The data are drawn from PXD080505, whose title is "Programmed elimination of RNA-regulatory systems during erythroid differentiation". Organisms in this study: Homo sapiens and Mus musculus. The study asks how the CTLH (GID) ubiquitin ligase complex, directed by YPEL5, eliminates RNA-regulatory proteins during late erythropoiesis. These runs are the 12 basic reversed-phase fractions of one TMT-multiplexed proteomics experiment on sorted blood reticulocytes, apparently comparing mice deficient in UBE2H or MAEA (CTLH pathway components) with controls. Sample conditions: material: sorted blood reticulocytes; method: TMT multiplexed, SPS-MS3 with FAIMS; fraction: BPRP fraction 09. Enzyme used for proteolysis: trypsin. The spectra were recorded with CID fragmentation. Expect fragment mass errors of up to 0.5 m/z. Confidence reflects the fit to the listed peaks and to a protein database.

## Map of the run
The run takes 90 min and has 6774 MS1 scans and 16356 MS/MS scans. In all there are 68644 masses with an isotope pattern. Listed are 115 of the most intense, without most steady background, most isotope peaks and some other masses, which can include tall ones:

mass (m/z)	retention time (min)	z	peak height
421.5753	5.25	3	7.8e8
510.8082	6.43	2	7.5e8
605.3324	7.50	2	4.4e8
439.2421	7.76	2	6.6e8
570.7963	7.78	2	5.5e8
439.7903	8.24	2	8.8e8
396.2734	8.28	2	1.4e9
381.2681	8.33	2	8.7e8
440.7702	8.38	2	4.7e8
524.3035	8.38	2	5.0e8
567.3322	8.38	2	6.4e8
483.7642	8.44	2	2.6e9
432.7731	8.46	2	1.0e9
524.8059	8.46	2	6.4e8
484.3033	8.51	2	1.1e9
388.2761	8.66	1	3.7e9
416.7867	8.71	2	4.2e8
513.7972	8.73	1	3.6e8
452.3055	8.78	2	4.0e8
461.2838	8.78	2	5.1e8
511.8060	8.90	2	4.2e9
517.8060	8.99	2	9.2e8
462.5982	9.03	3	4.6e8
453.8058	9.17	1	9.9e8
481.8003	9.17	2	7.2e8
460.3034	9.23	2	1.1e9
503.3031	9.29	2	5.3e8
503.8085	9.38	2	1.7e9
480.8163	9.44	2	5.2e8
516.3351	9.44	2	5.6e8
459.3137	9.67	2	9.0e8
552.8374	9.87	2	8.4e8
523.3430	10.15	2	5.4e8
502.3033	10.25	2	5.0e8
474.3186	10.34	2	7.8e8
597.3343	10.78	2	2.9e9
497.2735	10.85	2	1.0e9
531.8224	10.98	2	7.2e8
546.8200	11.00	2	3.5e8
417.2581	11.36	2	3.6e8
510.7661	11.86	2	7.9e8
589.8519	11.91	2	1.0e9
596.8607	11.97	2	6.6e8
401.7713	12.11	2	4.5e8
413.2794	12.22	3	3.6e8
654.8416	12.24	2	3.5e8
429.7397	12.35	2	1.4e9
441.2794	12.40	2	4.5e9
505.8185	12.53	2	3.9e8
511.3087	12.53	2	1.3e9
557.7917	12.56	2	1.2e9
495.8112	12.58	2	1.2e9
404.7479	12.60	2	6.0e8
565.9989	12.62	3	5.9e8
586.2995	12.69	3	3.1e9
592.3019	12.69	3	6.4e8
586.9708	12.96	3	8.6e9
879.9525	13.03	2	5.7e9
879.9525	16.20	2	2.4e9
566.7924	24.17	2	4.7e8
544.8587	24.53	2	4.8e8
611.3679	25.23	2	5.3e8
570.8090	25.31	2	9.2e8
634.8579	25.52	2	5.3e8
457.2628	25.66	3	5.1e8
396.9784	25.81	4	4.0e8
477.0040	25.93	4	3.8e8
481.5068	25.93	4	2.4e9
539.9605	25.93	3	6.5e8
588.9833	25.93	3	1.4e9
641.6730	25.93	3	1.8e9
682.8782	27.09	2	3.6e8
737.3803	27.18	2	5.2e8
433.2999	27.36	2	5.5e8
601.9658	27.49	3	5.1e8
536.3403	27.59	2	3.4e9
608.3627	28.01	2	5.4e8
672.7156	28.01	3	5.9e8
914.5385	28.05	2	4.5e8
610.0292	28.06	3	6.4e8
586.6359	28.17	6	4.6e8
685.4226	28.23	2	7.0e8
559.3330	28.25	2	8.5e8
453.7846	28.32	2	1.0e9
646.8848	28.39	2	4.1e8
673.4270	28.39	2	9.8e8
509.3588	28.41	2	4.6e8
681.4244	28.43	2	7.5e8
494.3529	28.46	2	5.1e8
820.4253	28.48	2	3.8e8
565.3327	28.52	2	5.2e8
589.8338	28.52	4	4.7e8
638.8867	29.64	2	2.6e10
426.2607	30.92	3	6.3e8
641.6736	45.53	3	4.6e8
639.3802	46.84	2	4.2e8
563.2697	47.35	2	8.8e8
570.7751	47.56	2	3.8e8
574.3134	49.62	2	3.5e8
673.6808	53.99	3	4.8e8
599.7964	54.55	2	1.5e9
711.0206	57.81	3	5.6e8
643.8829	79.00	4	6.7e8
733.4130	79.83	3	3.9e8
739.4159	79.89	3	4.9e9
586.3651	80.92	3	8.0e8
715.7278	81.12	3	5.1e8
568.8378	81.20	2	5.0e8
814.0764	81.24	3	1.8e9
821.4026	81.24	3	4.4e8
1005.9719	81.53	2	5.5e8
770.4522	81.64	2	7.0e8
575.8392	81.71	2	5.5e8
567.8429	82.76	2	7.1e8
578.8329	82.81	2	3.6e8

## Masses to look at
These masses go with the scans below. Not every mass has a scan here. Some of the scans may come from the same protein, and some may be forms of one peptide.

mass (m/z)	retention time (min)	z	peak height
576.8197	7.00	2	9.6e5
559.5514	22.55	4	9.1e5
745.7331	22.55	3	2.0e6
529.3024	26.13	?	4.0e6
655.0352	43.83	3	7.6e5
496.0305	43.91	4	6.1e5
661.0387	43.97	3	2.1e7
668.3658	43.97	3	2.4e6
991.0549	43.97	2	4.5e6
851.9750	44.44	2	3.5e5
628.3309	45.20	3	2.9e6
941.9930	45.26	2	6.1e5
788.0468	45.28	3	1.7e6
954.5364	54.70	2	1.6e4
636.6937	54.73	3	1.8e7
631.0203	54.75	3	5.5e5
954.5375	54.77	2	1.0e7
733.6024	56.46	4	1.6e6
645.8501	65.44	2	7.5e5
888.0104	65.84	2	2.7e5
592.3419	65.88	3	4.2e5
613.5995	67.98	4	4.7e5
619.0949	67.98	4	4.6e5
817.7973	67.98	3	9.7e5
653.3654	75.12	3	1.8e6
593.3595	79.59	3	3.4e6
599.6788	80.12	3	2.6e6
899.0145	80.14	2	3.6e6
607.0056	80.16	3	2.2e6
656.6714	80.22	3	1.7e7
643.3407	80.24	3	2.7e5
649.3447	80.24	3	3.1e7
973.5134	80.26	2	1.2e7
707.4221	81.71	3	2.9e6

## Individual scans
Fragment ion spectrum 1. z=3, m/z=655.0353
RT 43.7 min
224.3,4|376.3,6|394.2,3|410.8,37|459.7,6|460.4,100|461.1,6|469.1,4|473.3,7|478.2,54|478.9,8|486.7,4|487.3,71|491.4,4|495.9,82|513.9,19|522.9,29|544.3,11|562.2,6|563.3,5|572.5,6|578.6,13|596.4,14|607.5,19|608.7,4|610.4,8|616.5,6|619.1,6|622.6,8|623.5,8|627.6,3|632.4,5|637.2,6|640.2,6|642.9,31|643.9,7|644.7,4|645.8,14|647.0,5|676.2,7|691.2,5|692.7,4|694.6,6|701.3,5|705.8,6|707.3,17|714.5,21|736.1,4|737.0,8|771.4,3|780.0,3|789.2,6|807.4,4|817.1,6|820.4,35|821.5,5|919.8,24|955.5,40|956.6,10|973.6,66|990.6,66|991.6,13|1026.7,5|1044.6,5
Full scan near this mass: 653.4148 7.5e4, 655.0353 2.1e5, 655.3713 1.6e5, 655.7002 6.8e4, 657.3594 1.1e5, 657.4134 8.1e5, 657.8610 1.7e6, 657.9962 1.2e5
Candidates, best first: no peptide assigned

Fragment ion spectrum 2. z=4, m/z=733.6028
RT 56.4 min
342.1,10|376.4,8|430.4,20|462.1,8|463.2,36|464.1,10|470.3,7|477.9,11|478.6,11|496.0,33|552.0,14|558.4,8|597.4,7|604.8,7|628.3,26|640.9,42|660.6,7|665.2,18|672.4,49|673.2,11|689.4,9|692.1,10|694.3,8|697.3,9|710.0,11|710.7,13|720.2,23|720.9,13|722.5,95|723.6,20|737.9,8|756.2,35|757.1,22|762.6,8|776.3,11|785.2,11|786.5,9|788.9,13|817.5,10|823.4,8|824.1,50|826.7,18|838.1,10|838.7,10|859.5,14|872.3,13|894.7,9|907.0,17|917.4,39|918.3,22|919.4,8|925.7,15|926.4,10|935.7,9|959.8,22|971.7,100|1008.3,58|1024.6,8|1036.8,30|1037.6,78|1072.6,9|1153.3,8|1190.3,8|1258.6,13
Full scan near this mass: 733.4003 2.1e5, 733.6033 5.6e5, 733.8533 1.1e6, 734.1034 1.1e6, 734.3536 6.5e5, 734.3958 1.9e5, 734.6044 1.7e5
Candidates, best first: no reliable match

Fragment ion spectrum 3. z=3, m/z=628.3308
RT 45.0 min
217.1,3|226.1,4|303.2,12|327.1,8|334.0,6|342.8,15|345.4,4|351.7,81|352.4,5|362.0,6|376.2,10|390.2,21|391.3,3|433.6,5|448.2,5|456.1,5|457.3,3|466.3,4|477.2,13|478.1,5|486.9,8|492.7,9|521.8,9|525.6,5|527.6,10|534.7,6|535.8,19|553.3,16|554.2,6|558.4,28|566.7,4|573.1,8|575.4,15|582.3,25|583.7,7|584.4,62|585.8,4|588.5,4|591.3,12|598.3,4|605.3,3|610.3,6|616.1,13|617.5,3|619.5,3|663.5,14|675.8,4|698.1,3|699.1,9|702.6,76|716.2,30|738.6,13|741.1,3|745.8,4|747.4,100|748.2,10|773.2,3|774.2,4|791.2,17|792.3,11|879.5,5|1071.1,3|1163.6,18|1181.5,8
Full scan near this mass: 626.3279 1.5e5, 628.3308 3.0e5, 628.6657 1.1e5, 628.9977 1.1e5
Candidates, best first:
* [Acetyl]-MESPAASPPASLPQTK[TMT6plex] [very high]
Fragment matches: 303.2 is b2; 351.7 is y4(2+); 376.2 is y1; 390.2 is b3; 391.3 is b3 isotope; 477.2 is y2; 478.1 is y2 isotope; 534.7 is b11(2+); 535.8 is y8(2+); 558.4 is b5; 575.4 is y9-H2O(2+); 582.3 is b12-H2O(2+); 584.4 is y9(2+); 591.3 is b12(2+); 605.3 is y3; 663.5 is y11(2+); 699.1 is y12(2+); 702.6 is y4; 716.2 is b7; 738.6 is y13-H2O(2+); 747.4 is y13(2+); 791.2 is y14(2+); 1163.6 is b12-H2O; 1181.5 is b12

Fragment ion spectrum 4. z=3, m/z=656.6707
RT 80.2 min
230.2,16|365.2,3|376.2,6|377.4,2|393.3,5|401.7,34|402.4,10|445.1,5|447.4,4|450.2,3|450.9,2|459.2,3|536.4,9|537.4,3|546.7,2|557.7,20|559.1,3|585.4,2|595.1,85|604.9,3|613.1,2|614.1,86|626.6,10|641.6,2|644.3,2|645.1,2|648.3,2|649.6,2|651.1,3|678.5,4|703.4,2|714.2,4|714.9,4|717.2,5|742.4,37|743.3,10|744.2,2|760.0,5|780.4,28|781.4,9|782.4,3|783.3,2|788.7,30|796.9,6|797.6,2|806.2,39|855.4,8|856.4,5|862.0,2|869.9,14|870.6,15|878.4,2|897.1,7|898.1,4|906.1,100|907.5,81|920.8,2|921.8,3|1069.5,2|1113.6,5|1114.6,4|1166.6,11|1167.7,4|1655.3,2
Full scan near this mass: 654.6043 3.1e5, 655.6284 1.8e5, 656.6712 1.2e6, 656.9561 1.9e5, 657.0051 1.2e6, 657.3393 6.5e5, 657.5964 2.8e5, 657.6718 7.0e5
Candidates, best first:
* [TMT6plex]-YGYEIPVDMLC[Carbamidomethyl]K[TMT6plex] plus a sodium ion in place of a proton (+21.982 Da), site not determined [high]
Fragment matches: 365.2 is a1; 376.2 is y1; 377.4 is y1 isotope; 393.3 is b1; 450.2 is b2; 459.2 is y5(2+); 536.4 is y2; 537.4 is y2 isotope; 557.7 is y7(2+); 585.4 is a3; 595.1 is b8(2+); 604.9 is y8-H2O(2+); 614.1 is y8(2+); 678.5 is y9(2+); 742.4 is b4; 743.3 is b4 isotope; 760.0 is y10(2+); 780.4 is y4; 781.4 is y4 isotope; 788.7 is y11(2+); 796.9 is b11(2+); 855.4 is b5; 856.4 is b5 isotope; 1113.6 is y7; 1114.6 is y7 isotope

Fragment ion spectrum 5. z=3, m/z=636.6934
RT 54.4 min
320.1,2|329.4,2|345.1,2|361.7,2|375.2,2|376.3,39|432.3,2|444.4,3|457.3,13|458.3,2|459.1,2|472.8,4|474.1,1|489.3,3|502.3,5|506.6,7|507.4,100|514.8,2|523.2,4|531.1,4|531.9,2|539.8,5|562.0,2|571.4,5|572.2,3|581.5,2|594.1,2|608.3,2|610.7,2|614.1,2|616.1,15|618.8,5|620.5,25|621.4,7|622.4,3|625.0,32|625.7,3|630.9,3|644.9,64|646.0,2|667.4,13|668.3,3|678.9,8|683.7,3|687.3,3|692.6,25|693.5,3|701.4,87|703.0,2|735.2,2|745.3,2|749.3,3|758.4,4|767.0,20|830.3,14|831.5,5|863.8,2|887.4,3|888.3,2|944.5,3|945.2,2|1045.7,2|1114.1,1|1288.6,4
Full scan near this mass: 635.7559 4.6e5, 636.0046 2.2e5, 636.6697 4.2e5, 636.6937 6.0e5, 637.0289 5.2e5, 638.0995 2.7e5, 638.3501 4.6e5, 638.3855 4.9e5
Candidates, best first:
* [TMT6plex]-VQPIYGGTNEIMK[TMT6plex] [very high]
Fragment matches: 329.4 is b1; 376.3 is y1; 444.4 is b6(2+); 457.3 is b2; 458.3 is b2 isotope; 472.8 is b7(2+); 489.3 is y2-H2O; 507.4 is y2; 523.2 is b8(2+); 539.8 is y8(2+); 571.4 is b9-H2O(2+); 620.5 is y3; 630.9 is parent-H2O(3+); 644.9 is b10(2+); 667.4 is b4; 668.3 is b4 isotope; 692.6 is b11-H2O(2+); 701.4 is b11(2+); 749.3 is y4; 767.0 is b12(2+); 830.3 is b5; 831.5 is b5 isotope; 887.4 is b6; 888.3 is b6 isotope; 944.5 is b7; 1045.7 is b8; 1288.6 is b10

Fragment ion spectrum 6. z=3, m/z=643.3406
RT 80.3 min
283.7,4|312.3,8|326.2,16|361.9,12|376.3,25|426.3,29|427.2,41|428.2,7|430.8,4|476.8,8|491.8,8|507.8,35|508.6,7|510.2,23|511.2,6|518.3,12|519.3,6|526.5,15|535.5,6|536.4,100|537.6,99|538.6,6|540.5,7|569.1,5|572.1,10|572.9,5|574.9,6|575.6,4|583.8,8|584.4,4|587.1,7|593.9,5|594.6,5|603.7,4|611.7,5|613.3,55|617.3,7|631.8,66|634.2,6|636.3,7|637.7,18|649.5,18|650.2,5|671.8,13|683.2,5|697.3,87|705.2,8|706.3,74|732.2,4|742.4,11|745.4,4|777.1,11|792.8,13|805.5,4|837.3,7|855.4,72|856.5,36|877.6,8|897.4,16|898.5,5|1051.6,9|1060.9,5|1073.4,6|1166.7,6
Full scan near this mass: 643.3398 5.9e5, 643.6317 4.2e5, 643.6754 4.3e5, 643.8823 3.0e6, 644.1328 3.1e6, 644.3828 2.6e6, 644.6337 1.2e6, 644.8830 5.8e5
Candidates, best first: unassigned

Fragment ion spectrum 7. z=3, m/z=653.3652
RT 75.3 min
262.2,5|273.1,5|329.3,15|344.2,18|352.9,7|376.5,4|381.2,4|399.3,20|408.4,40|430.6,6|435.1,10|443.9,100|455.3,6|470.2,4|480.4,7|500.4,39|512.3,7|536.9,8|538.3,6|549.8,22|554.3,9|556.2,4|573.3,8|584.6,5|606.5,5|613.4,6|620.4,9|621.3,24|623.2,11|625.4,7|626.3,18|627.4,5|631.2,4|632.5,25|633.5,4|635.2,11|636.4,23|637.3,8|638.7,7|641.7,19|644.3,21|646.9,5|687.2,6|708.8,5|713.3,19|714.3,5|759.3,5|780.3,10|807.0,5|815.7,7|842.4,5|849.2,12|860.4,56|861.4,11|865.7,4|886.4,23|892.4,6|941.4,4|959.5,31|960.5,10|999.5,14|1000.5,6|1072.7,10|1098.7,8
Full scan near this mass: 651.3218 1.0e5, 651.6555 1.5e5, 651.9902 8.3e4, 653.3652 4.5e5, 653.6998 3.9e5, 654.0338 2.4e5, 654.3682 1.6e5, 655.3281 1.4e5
Candidates, best first:
* [TMT6plex]-VPFNQALVFSNLHSR [very high]
Fragment matches: 262.2 is y2; 329.3 is b1; 344.2 is b4(2+); 381.2 is y3-H2O; 399.3 is y3; 408.4 is b5(2+) or b2-H2O; 430.6 is y7(2+); 443.9 is b6(2+); 480.4 is y8(2+); 500.4 is b7(2+); 512.3 is y4; 536.9 is y9(2+); 549.8 is b8(2+); 573.3 is b3; 623.2 is b9(2+); 626.3 is y5; 636.4 is y11(2+); 713.3 is y6; 714.3 is y6 isotope; 780.3 is b12(2+); 842.4 is y7-H2O; 849.2 is b13(2+); 860.4 is y7; 861.4 is y7 isotope; 886.4 is b6; 892.4 is b14(2+); 959.5 is y8; 960.5 is y8 isotope; 999.5 is b7; 1000.5 is b7 isotope; 1072.7 is y9; 1098.7 is b8

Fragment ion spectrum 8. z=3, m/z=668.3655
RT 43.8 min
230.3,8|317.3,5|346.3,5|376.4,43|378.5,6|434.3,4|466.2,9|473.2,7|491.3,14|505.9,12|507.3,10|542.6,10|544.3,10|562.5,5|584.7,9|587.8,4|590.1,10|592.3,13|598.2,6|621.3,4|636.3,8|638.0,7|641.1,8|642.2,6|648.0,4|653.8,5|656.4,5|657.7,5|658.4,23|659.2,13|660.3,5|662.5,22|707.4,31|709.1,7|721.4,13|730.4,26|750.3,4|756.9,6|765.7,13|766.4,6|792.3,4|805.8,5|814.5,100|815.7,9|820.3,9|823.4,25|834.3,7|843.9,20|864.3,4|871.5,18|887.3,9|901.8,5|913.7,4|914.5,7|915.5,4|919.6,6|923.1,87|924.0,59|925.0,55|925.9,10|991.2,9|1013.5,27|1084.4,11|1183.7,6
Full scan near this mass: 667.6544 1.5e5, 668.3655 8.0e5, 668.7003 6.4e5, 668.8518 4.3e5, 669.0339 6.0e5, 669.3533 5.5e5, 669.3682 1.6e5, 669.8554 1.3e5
Candidates, best first: none found

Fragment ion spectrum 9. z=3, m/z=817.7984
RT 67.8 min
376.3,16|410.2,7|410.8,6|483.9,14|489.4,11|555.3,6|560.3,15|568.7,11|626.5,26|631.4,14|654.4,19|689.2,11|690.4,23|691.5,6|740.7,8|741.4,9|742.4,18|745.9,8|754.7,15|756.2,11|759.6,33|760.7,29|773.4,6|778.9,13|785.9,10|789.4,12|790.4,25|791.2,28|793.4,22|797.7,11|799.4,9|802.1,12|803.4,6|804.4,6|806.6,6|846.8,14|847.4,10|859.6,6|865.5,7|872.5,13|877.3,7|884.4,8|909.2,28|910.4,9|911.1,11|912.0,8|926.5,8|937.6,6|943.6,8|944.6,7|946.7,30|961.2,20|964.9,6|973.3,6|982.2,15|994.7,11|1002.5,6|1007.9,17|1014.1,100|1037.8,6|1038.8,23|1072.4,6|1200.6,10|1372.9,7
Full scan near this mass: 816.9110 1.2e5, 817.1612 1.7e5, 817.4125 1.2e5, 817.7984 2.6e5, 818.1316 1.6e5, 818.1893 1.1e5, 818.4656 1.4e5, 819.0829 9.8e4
Candidates, best first:
* [TMT6plex]-AVGPHQFLGDQEAIQAAIK[TMT6plex] [very high]
Fragment matches: 376.3 is y1; 410.2 is b6(2+); 483.9 is b7(2+); 489.4 is y2; 560.3 is y3; 568.7 is b9(2+); 626.5 is b10(2+); 631.4 is y4; 690.4 is b11(2+); 741.4 is y5-H2O; 742.4 is y5-NH3; 745.9 is b12-H2O(2+); 754.7 is b12(2+); 759.6 is y5; 790.4 is b13(2+); 846.8 is b14(2+); 872.5 is y6; 911.1 is b15(2+); 937.6 is b16-H2O(2+); 943.6 is y7; 946.7 is b16(2+); 982.2 is b17(2+); 1038.8 is b18(2+); 1200.6 is y9; 1372.9 is y11

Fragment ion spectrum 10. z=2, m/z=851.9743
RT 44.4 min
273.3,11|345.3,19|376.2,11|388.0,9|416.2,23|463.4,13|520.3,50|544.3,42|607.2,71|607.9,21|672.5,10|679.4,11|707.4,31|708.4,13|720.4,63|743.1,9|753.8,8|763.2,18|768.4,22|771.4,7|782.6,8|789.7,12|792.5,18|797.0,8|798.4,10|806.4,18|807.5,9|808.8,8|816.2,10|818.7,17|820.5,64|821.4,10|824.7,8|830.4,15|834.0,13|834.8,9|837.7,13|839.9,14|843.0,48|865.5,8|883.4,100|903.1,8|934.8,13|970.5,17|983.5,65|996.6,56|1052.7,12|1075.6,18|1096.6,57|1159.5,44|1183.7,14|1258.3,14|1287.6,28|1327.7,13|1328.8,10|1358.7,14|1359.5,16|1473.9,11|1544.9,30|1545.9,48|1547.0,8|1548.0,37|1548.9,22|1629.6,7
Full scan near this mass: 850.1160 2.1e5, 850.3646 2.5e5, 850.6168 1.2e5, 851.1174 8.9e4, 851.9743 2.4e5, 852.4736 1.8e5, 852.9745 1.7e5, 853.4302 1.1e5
Candidates, best first:
* [TMT6plex]-DAQYLYLSGSK[TMT6plex] [very high]
Fragment matches: 345.3 is b1; 376.2 is y1; 416.2 is b2; 463.4 is y2; 520.3 is y3; 544.3 is b3; 607.2 is y4; 679.4 is a4; 707.4 is b4; 708.4 is b4 isotope; 720.4 is y5; 792.5 is a5; 820.5 is b5; 821.4 is b5 isotope; 843.0 is parent-H2O(2+); 865.5 is y6-H2O; 883.4 is y6; 983.5 is b6; 996.6 is y7; 1096.6 is b7; 1159.5 is y8; 1183.7 is b8; 1287.6 is y9; 1327.7 is b10; 1328.8 is b10 isotope; 1358.7 is y10

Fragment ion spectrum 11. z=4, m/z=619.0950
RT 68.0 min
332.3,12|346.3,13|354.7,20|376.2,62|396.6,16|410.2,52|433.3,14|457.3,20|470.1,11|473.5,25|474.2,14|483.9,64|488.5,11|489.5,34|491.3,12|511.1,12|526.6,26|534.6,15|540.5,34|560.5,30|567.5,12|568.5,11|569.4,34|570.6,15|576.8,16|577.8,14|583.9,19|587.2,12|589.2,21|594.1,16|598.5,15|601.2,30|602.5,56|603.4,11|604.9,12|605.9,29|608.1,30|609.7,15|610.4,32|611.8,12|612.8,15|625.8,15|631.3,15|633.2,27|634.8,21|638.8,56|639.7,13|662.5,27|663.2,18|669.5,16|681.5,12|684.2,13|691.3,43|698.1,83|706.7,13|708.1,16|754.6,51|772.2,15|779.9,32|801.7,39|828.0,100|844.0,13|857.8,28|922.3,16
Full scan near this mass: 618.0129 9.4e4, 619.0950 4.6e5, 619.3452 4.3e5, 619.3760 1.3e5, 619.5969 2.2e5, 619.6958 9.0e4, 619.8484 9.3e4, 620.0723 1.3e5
Against scan 9, this peptide measures about 21.98 Da heavier. Recurring here: scan 9's b6(2+), b7(2+), y1, y2, y3 and y4. Shifted by that mass, divided by the ion's charge: scan 9's b13(2+) to 801.7.
Candidates, best first:
* [TMT6plex]-AVGPHQFLGDQEAIQAAIK[TMT6plex] with a sodium ion in place of a proton (+21.982 Da); the site is not settled [high]
Fragment matches: 346.3 is b5(2+); 376.2 is y1; 410.2 is b6(2+); 457.3 is b3; 483.9 is b7(2+); 489.5 is y2; 540.5 is b8(2+); 560.5 is y3; 611.8 is y9(2+); 631.3 is y4; 669.5 is y10(2+); 691.3 is b5; 698.1 is y11(2+); 754.6 is y12(2+); 801.7 is b13(2+); 828.0 is y13(2+)

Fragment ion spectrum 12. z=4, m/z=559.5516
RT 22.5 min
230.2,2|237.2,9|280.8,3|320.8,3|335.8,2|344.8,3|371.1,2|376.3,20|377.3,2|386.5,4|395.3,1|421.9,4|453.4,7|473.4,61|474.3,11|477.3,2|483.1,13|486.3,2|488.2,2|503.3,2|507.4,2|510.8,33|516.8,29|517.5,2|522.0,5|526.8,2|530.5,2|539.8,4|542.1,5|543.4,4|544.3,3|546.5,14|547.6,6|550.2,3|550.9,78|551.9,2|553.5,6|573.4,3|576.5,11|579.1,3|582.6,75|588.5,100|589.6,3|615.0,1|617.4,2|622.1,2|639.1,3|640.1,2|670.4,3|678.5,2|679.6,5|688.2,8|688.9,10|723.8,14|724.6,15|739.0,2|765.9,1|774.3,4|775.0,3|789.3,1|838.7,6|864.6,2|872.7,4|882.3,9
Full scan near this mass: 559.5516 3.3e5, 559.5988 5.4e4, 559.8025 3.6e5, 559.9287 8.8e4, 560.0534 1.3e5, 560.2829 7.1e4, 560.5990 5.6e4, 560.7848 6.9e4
Candidates, best first:
* [TMT6plex]-AAMHTYSSPTVATQSPK[TMT6plex] [very high]
Fragment matches: 237.2 is y2(2+); 376.3 is y1; 377.3 is y1 isotope; 473.4 is y2; 474.3 is y2 isotope; 503.3 is b3; 539.8 is b8(2+); 543.4 is y3-NH3; 588.5 is b9(2+); 688.2 is b11(2+) or y4; 723.8 is b12(2+); 838.7 is b14(2+); 882.3 is b15(2+)

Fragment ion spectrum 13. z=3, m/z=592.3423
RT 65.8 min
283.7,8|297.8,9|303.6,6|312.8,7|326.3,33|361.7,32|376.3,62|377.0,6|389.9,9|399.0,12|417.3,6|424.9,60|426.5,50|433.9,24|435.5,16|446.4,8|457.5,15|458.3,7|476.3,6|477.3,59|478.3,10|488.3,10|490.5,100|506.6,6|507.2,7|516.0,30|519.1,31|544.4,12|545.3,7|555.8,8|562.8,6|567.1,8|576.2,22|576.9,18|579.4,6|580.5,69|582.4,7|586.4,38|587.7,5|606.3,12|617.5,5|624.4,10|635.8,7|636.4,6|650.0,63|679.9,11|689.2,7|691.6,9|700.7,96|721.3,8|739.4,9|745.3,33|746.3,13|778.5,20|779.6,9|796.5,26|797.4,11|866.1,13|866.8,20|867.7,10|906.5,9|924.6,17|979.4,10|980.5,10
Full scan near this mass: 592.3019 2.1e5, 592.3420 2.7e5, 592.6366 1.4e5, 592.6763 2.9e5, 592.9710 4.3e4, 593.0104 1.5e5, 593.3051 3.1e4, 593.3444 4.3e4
Candidates, best first:
* [TMT6plex]-NNPPTLIGDFTK[TMT6plex] [very high]
Fragment matches: 312.8 is y3(2+); 376.3 is y1; 424.9 is b6-H2O(2+); 433.9 is b6(2+); 458.3 is b2; 477.3 is y2; 478.3 is y2 isotope; 490.5 is b7(2+); 519.1 is b8(2+); 586.4 is parent-H2O(3+); 624.4 is y3 or a4; 650.0 is b10(2+); 691.6 is b11-H2O(2+); 700.7 is b11(2+); 739.4 is y4; 778.5 is y5-H2O; 779.6 is y5-H2O isotope; 796.5 is y5; 797.4 is y5 isotope

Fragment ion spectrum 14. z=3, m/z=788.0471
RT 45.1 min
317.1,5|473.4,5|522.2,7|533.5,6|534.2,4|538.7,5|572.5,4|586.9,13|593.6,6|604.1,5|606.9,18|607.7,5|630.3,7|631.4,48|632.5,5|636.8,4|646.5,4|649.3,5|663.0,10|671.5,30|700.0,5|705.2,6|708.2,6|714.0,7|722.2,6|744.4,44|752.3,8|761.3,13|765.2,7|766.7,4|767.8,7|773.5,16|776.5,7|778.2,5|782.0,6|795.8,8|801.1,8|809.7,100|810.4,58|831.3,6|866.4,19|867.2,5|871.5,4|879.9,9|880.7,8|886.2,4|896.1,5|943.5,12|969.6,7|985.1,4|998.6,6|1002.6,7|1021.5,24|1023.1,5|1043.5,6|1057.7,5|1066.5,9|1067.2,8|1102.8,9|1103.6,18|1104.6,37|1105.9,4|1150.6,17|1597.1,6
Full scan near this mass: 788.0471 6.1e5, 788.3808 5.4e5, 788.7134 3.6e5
Candidates, best first: no confident match

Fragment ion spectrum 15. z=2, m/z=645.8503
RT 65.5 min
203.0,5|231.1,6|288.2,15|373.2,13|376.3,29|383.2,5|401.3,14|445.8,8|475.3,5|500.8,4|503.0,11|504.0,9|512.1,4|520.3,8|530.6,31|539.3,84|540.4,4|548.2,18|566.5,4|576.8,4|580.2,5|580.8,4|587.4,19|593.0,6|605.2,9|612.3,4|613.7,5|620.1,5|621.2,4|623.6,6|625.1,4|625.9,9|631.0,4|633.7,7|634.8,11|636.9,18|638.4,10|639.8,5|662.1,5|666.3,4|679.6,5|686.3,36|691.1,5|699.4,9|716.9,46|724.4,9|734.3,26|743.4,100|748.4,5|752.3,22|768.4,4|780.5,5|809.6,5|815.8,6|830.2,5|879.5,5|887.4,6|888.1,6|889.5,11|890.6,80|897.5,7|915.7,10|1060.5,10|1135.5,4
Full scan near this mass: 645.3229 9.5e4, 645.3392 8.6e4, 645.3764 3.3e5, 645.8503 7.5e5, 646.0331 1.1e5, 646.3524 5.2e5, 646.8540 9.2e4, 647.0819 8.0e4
Candidates, best first:
* TEGLFGFYK[TMT6plex] [very high]
Fragment matches: 203.0 is a2; 231.1 is b2; 288.2 is b3; 373.2 is a4; 376.3 is y1; 383.2 is b4-H2O; 401.3 is b4; 445.8 is y5(2+); 520.3 is a5; 530.6 is y7(2+); 539.3 is y2; 540.4 is y2 isotope; 548.2 is b5; 587.4 is b6-H2O; 605.2 is b6; 636.9 is parent-H2O(2+); 686.3 is y3; 724.4 is a7; 734.3 is b7-H2O; 743.4 is y4; 752.3 is b7; 887.4 is a8; 890.6 is y5; 897.5 is b8-H2O; 1060.5 is y7

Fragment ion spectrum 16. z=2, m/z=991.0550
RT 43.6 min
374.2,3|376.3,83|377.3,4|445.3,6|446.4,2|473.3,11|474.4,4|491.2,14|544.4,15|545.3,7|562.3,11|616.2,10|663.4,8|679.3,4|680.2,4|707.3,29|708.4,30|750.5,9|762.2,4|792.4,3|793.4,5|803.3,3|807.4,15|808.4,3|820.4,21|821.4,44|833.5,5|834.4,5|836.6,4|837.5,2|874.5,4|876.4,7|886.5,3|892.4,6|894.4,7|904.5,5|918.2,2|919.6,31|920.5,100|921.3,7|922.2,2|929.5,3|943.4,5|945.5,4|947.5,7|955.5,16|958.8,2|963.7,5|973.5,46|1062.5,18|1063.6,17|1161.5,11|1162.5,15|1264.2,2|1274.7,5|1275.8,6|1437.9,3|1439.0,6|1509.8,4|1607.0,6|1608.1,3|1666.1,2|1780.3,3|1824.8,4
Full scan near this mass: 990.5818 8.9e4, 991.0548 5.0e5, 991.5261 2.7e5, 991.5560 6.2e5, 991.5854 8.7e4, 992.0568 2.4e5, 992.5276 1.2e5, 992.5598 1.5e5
Candidates, best first:
* [TMT6plex]-SGVAYIVAPSGSTADK[TMT6plex] [very high]
Fragment matches: 374.2 is b2; 376.3 is y1; 377.3 is y1 isotope; 445.3 is a3; 473.3 is b3; 474.4 is b3 isotope; 491.2 is y2; 544.4 is b4; 562.3 is y3; 663.4 is y4; 679.3 is a5; 707.3 is b5; 750.5 is y5; 792.4 is a6; 807.4 is y6; 808.4 is y6 isotope; 820.4 is b6; 876.4 is y7-H2O; 894.4 is y7; 919.6 is b7; 973.5 is y8-H2O or b8-NH3; 1062.5 is y9; 1161.5 is y10; 1274.7 is y11

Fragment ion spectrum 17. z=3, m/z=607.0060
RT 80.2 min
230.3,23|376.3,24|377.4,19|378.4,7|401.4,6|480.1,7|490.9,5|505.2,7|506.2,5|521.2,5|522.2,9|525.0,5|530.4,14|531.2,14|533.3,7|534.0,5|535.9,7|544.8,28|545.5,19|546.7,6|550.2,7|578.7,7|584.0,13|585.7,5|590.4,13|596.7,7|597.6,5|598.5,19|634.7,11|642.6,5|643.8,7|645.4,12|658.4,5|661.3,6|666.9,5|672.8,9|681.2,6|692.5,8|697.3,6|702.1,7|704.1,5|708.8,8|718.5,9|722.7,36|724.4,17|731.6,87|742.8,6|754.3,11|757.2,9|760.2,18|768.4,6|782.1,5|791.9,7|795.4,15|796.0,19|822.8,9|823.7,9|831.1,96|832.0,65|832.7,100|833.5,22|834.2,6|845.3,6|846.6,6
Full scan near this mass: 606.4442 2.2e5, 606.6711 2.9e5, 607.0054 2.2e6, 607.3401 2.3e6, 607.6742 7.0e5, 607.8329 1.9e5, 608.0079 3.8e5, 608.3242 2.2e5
Candidates, best first:
* [TMT6plex]-AASAPYFEILEK[TMT6plex] with a sodium ion in place of a proton (+21.982 Da) (unlocalised) [high]
Fragment matches: 376.3 is y1; 505.2 is y2; 530.4 is b4; 544.8 is b8(2+); 645.4 is y8(2+); 722.7 is b11(2+); 724.4 is y10(2+); 731.6 is y4; 760.2 is y11(2+)

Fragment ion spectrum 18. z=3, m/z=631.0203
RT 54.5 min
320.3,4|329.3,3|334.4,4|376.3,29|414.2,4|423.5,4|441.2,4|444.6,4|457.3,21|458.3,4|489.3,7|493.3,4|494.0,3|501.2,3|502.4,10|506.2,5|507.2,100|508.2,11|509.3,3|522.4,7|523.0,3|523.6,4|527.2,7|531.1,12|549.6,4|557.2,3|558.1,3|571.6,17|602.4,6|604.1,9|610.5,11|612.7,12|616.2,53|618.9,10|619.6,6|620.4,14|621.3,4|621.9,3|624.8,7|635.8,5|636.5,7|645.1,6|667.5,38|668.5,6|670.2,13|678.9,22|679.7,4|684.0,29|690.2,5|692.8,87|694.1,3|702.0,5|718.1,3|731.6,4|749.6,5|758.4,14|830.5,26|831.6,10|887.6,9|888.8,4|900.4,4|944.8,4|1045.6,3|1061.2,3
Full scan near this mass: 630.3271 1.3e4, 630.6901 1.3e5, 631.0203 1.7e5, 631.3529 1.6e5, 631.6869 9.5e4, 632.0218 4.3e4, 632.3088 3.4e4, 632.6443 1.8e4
Compared with scan 5, the neutral mass is about 17.02 Da lighter. Recurring here: that scan's b2, b4, b5, b6, b8, y1, y2 and y3. Moved by the same mass, divided by the ion's charge: scan 5's b11(2+) to 692.8, b12(2+) to 758.4, y8(2+) to 531.1.
Candidates, best first:
* [TMT6plex]-VQPIYGGTN[Ammonia-loss]EIMK[TMT6plex] [high]
Fragment matches: 329.3 is b1; 376.3 is y1; 457.3 is b2; 458.3 is b2 isotope; 489.3 is y2-H2O; 507.2 is y2; 508.2 is y2 isotope; 531.1 is y8(2+); 571.6 is b9(2+); 612.7 is y9(2+); 620.4 is y3; 621.3 is y3 isotope; 667.5 is b4; 668.5 is b4 isotope; 684.0 is b11-H2O(2+); 692.8 is b11(2+); 758.4 is b12(2+); 830.5 is b5; 831.6 is b5 isotope; 887.6 is b6; 888.8 is b6 isotope; 1045.6 is b8

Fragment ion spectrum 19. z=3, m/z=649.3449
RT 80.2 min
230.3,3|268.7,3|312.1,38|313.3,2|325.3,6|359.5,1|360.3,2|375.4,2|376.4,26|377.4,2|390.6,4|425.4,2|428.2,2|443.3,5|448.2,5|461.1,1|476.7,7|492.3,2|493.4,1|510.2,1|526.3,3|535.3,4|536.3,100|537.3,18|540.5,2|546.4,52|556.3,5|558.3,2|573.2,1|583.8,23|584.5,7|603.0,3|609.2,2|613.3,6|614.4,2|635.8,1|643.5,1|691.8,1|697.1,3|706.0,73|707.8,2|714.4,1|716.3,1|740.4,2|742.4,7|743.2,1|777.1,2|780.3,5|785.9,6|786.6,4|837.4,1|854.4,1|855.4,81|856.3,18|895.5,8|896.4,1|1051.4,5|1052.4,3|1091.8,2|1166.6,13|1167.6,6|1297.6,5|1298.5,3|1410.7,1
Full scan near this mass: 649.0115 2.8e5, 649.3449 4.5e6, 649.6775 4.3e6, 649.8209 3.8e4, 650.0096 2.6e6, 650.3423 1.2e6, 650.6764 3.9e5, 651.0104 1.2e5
Relative to scan 4, the neutral mass is about 21.98 Da lighter. Recurring here: scan 4's b4, b5, y1, y2 and y4. Moved by the same mass, divided by the ion's charge: scan 4's b8(2+) to 583.8, b11(2+) to 785.9, y5(2+) to 448.2, y7(2+) to 546.4, y8(2+) to 603.0.
Candidates, best first:
* [TMT6plex]-YGYEIPVDMLC[Carbamidomethyl]K[TMT6plex] [very high]
Fragment matches: 268.7 is y2(2+); 325.3 is y3(2+); 376.4 is y1; 377.4 is y1 isotope; 448.2 is y5(2+); 476.7 is b6(2+); 526.3 is b7(2+); 536.3 is y2; 537.3 is y2 isotope; 546.4 is y7(2+); 583.8 is b8(2+); 603.0 is y8(2+); 613.3 is b3; 614.4 is b3 isotope; 697.1 is b10-H2O(2+); 706.0 is b10(2+); 742.4 is b4; 743.2 is b4 isotope; 780.3 is y4; 785.9 is b11(2+); 855.4 is b5; 856.3 is b5 isotope; 895.5 is y5; 896.4 is y5 isotope; 1051.4 is b7; 1052.4 is b7 isotope; 1166.6 is b8; 1167.6 is b8 isotope; 1297.6 is b9; 1298.5 is b9 isotope; 1410.7 is b10

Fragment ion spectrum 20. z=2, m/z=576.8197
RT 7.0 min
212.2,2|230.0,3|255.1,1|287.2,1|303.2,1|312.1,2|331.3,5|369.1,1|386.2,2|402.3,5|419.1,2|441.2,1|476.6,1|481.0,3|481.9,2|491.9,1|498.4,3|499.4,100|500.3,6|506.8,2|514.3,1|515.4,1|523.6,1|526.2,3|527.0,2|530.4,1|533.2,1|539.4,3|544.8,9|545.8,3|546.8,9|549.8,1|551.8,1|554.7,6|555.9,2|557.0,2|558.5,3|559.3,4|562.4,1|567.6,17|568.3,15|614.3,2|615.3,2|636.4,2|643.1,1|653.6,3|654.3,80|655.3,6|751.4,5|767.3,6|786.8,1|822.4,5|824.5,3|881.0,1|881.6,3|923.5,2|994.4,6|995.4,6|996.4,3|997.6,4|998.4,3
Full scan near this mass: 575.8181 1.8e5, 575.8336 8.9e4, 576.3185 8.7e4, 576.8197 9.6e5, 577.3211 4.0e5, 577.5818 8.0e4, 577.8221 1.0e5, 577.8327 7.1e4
Candidates, best first:
* [TMT6plex]-TAHDIGGPR [very high]
Fragment matches: 331.3 is b1; 386.2 is y4; 402.3 is b2; 499.4 is y5; 500.3 is y5 isotope; 539.4 is b3; 567.6 is parent-H2O(2+); 636.4 is b4-H2O; 654.3 is b4; 655.3 is b4 isotope; 751.4 is y7; 767.3 is b5; 822.4 is y8; 824.5 is b6; 881.6 is b7

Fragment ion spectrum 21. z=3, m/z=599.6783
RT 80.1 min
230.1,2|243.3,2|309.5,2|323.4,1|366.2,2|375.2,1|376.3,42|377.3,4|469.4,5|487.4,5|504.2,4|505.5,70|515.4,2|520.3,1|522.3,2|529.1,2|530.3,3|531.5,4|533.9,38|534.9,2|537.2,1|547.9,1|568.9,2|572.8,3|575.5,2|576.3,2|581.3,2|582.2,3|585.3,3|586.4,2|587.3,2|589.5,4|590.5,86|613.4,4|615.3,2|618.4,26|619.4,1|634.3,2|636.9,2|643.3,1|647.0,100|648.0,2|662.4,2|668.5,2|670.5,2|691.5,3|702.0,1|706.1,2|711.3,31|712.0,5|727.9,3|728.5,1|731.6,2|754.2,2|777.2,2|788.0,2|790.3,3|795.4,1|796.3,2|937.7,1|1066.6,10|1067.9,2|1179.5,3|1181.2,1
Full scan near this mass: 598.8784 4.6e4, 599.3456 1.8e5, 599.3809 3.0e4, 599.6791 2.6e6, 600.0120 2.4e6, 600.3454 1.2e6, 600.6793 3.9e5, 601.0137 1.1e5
Compared with scan 17, the neutral mass is about 21.98 Da lighter. Recurring here: that scan's b4, y1, y2 and y4. Shifted by that mass, divided by the ion's charge: scan 17's b8(2+) to 533.9, b11(2+) to 711.3.
Candidates, best first:
* [TMT6plex]-AASAPYFEILEK[TMT6plex] [very high]
Fragment matches: 376.3 is y1; 377.3 is y1 isotope; 469.4 is b7(2+); 487.4 is y2-H2O; 504.2 is y6(2+); 505.5 is y2; 530.3 is b4; 533.9 is b8(2+); 590.5 is b9(2+); 618.4 is y3; 619.4 is y3 isotope; 647.0 is b10(2+); 711.3 is b11(2+); 731.6 is y4; 790.3 is b6; 1066.6 is b8; 1179.5 is b9

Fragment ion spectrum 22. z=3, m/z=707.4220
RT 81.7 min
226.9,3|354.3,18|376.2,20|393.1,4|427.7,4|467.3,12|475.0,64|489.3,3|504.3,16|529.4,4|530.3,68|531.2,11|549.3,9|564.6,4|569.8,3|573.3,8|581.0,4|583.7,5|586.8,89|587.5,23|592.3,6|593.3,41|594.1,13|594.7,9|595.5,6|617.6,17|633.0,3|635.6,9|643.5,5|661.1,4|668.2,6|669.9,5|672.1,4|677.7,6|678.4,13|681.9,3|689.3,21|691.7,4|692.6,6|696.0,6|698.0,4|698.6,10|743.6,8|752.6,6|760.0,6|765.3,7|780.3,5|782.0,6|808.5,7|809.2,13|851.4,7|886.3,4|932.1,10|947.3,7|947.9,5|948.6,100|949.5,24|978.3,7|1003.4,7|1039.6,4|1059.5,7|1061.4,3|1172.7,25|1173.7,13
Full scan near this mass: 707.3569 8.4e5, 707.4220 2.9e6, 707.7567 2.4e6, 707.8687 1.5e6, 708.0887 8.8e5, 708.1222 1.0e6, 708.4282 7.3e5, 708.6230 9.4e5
Candidates, best first:
* [TMT6plex]-YTVLPQQIPSFLQK[TMT6plex] [very high]
Fragment matches: 376.2 is y1; 475.0 is y6(2+); 504.3 is y2; 530.3 is b7(2+); 586.8 is b8(2+); 593.3 is b3; 595.5 is y8(2+); 617.6 is y3; 635.6 is b9(2+); 669.9 is b10-H2O(2+); 809.2 is b12(2+); 948.6 is y6; 949.5 is y6 isotope; 1059.5 is b7; 1172.7 is b8; 1173.7 is b8 isotope

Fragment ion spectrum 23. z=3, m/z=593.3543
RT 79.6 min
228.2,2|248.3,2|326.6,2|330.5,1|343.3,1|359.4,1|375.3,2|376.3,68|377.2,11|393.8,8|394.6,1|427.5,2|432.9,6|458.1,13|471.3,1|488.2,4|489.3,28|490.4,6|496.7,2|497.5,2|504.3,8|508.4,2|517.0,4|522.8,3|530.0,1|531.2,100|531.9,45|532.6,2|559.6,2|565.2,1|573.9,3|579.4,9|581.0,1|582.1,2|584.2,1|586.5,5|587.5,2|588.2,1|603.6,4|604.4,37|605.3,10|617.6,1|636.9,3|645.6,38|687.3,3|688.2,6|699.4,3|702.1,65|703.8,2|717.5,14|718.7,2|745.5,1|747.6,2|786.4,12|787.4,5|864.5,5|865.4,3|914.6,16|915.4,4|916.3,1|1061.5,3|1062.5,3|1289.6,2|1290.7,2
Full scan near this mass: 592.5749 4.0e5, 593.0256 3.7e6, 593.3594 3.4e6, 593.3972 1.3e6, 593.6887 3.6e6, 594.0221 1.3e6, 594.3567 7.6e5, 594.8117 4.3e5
Candidates, best first:
* [TMT6plex]-ISEQVQFLDIK[TMT6plex] [very high]
Fragment matches: 376.3 is y1; 377.2 is y1 isotope; 393.8 is b5(2+); 432.9 is y5(2+); 458.1 is b6(2+); 489.3 is y2; 490.4 is y2 isotope; 496.7 is y6(2+); 531.2 is b7(2+) or a3; 604.4 is y3; 605.3 is y3 isotope; 645.6 is b9(2+); 687.3 is b4; 699.4 is y4-H2O; 702.1 is b10(2+); 717.5 is y4; 786.4 is b5; 787.4 is b5 isotope; 864.5 is y5; 865.4 is y5 isotope; 914.6 is b6; 915.4 is b6 isotope; 1061.5 is b7; 1289.6 is b9

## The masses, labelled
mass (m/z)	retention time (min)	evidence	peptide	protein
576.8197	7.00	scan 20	[TMT6plex]-TAHDIGGPR	Ddx20
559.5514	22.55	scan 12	[TMT6plex]-AAMHTYSSPTVATQSPK[TMT6plex]	Ddx20
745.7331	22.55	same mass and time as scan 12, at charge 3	[TMT6plex]-AAMHTYSSPTVATQSPK[TMT6plex]	Ddx20
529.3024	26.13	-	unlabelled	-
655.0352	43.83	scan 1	unlabelled	-
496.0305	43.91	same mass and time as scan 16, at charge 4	[TMT6plex]-SGVAYIVAPSGSTADK[TMT6plex]	Atic
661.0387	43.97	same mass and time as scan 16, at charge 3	[TMT6plex]-SGVAYIVAPSGSTADK[TMT6plex]	Atic
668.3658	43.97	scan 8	unlabelled	-
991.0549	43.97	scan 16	[TMT6plex]-SGVAYIVAPSGSTADK[TMT6plex]	Atic
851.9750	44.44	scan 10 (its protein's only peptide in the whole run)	[TMT6plex]-DAQYLYLSGSK[TMT6plex]	Tyw5 (rests on one peptide)
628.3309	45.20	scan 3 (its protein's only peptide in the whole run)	[Acetyl]-MESPAASPPASLPQTK[TMT6plex]	Map2k3 (rests on one peptide)
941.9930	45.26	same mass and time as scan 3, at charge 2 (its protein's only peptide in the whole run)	[Acetyl]-MESPAASPPASLPQTK[TMT6plex]	Map2k3 (rests on one peptide)
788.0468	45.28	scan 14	unlabelled	-
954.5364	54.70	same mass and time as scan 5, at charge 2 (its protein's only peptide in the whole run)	[TMT6plex]-VQPIYGGTNEIMK[TMT6plex]	Acadl (rests on one peptide)
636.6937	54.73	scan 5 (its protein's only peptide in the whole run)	[TMT6plex]-VQPIYGGTNEIMK[TMT6plex]	Acadl (rests on one peptide)
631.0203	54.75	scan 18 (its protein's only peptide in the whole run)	[TMT6plex]-VQPIYGGTN[Ammonia-loss]EIMK[TMT6plex]	Acadl (rests on one peptide)
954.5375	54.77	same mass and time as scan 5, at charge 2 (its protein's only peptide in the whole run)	[TMT6plex]-VQPIYGGTNEIMK[TMT6plex]	Acadl (rests on one peptide)
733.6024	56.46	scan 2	unlabelled	-
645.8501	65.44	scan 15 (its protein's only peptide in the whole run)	TEGLFGFYK[TMT6plex]	Slc25a21 (rests on one peptide)
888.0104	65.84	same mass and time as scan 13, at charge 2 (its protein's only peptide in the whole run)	[TMT6plex]-NNPPTLIGDFTK[TMT6plex]	Stk26 (rests on one peptide)
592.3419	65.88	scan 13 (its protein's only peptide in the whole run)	[TMT6plex]-NNPPTLIGDFTK[TMT6plex]	Stk26 (rests on one peptide)
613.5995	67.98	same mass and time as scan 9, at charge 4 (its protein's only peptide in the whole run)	[TMT6plex]-AVGPHQFLGDQEAIQAAIK[TMT6plex]	BPGM (rests on one peptide)
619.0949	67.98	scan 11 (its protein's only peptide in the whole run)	[TMT6plex]-AVGPHQFLGDQEAIQAAIK[TMT6plex] with a sodium ion in place of a proton (+21.982 Da) (unlocalised)	BPGM (rests on one peptide)
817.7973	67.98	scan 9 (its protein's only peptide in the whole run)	[TMT6plex]-AVGPHQFLGDQEAIQAAIK[TMT6plex]	BPGM (rests on one peptide)
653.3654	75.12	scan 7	[TMT6plex]-VPFNQALVFSNLHSR	Ddx20
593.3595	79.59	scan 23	[TMT6plex]-ISEQVQFLDIK[TMT6plex]	Ifit1
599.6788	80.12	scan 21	[TMT6plex]-AASAPYFEILEK[TMT6plex]	Tubgcp2
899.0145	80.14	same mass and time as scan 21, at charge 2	[TMT6plex]-AASAPYFEILEK[TMT6plex]	Tubgcp2
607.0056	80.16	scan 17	[TMT6plex]-AASAPYFEILEK[TMT6plex], carrying a sodium ion in place of a proton (+21.982 Da) at an undetermined site	Tubgcp2
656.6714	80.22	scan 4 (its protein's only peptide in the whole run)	[TMT6plex]-YGYEIPVDMLC[Carbamidomethyl]K[TMT6plex] and a sodium ion in place of a proton (+21.982 Da), position not fixed by the fragments	Psma6 (rests on one peptide)
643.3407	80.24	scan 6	unlabelled	-
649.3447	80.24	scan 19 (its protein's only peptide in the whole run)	[TMT6plex]-YGYEIPVDMLC[Carbamidomethyl]K[TMT6plex]	Psma6 (rests on one peptide)
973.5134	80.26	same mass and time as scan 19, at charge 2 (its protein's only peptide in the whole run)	[TMT6plex]-YGYEIPVDMLC[Carbamidomethyl]K[TMT6plex]	Psma6 (rests on one peptide)
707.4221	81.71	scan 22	[TMT6plex]-YTVLPQQIPSFLQK[TMT6plex]	Tubgcp2

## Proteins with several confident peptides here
- Scans 7, 12 and 20: 3 peptides of Probable ATP-dependent RNA helicase DDX20 (Ddx20, Q9JJY4). These scans cover residues 43-51, 308-322 and 458-474 of its 825 residues.
- Scans 17, 21 and 22: 2 peptides of Gamma-tubulin complex component 2 (Tubgcp2, Q921G8). These scans cover residues 382-393 and 432-445 of its 905 residues.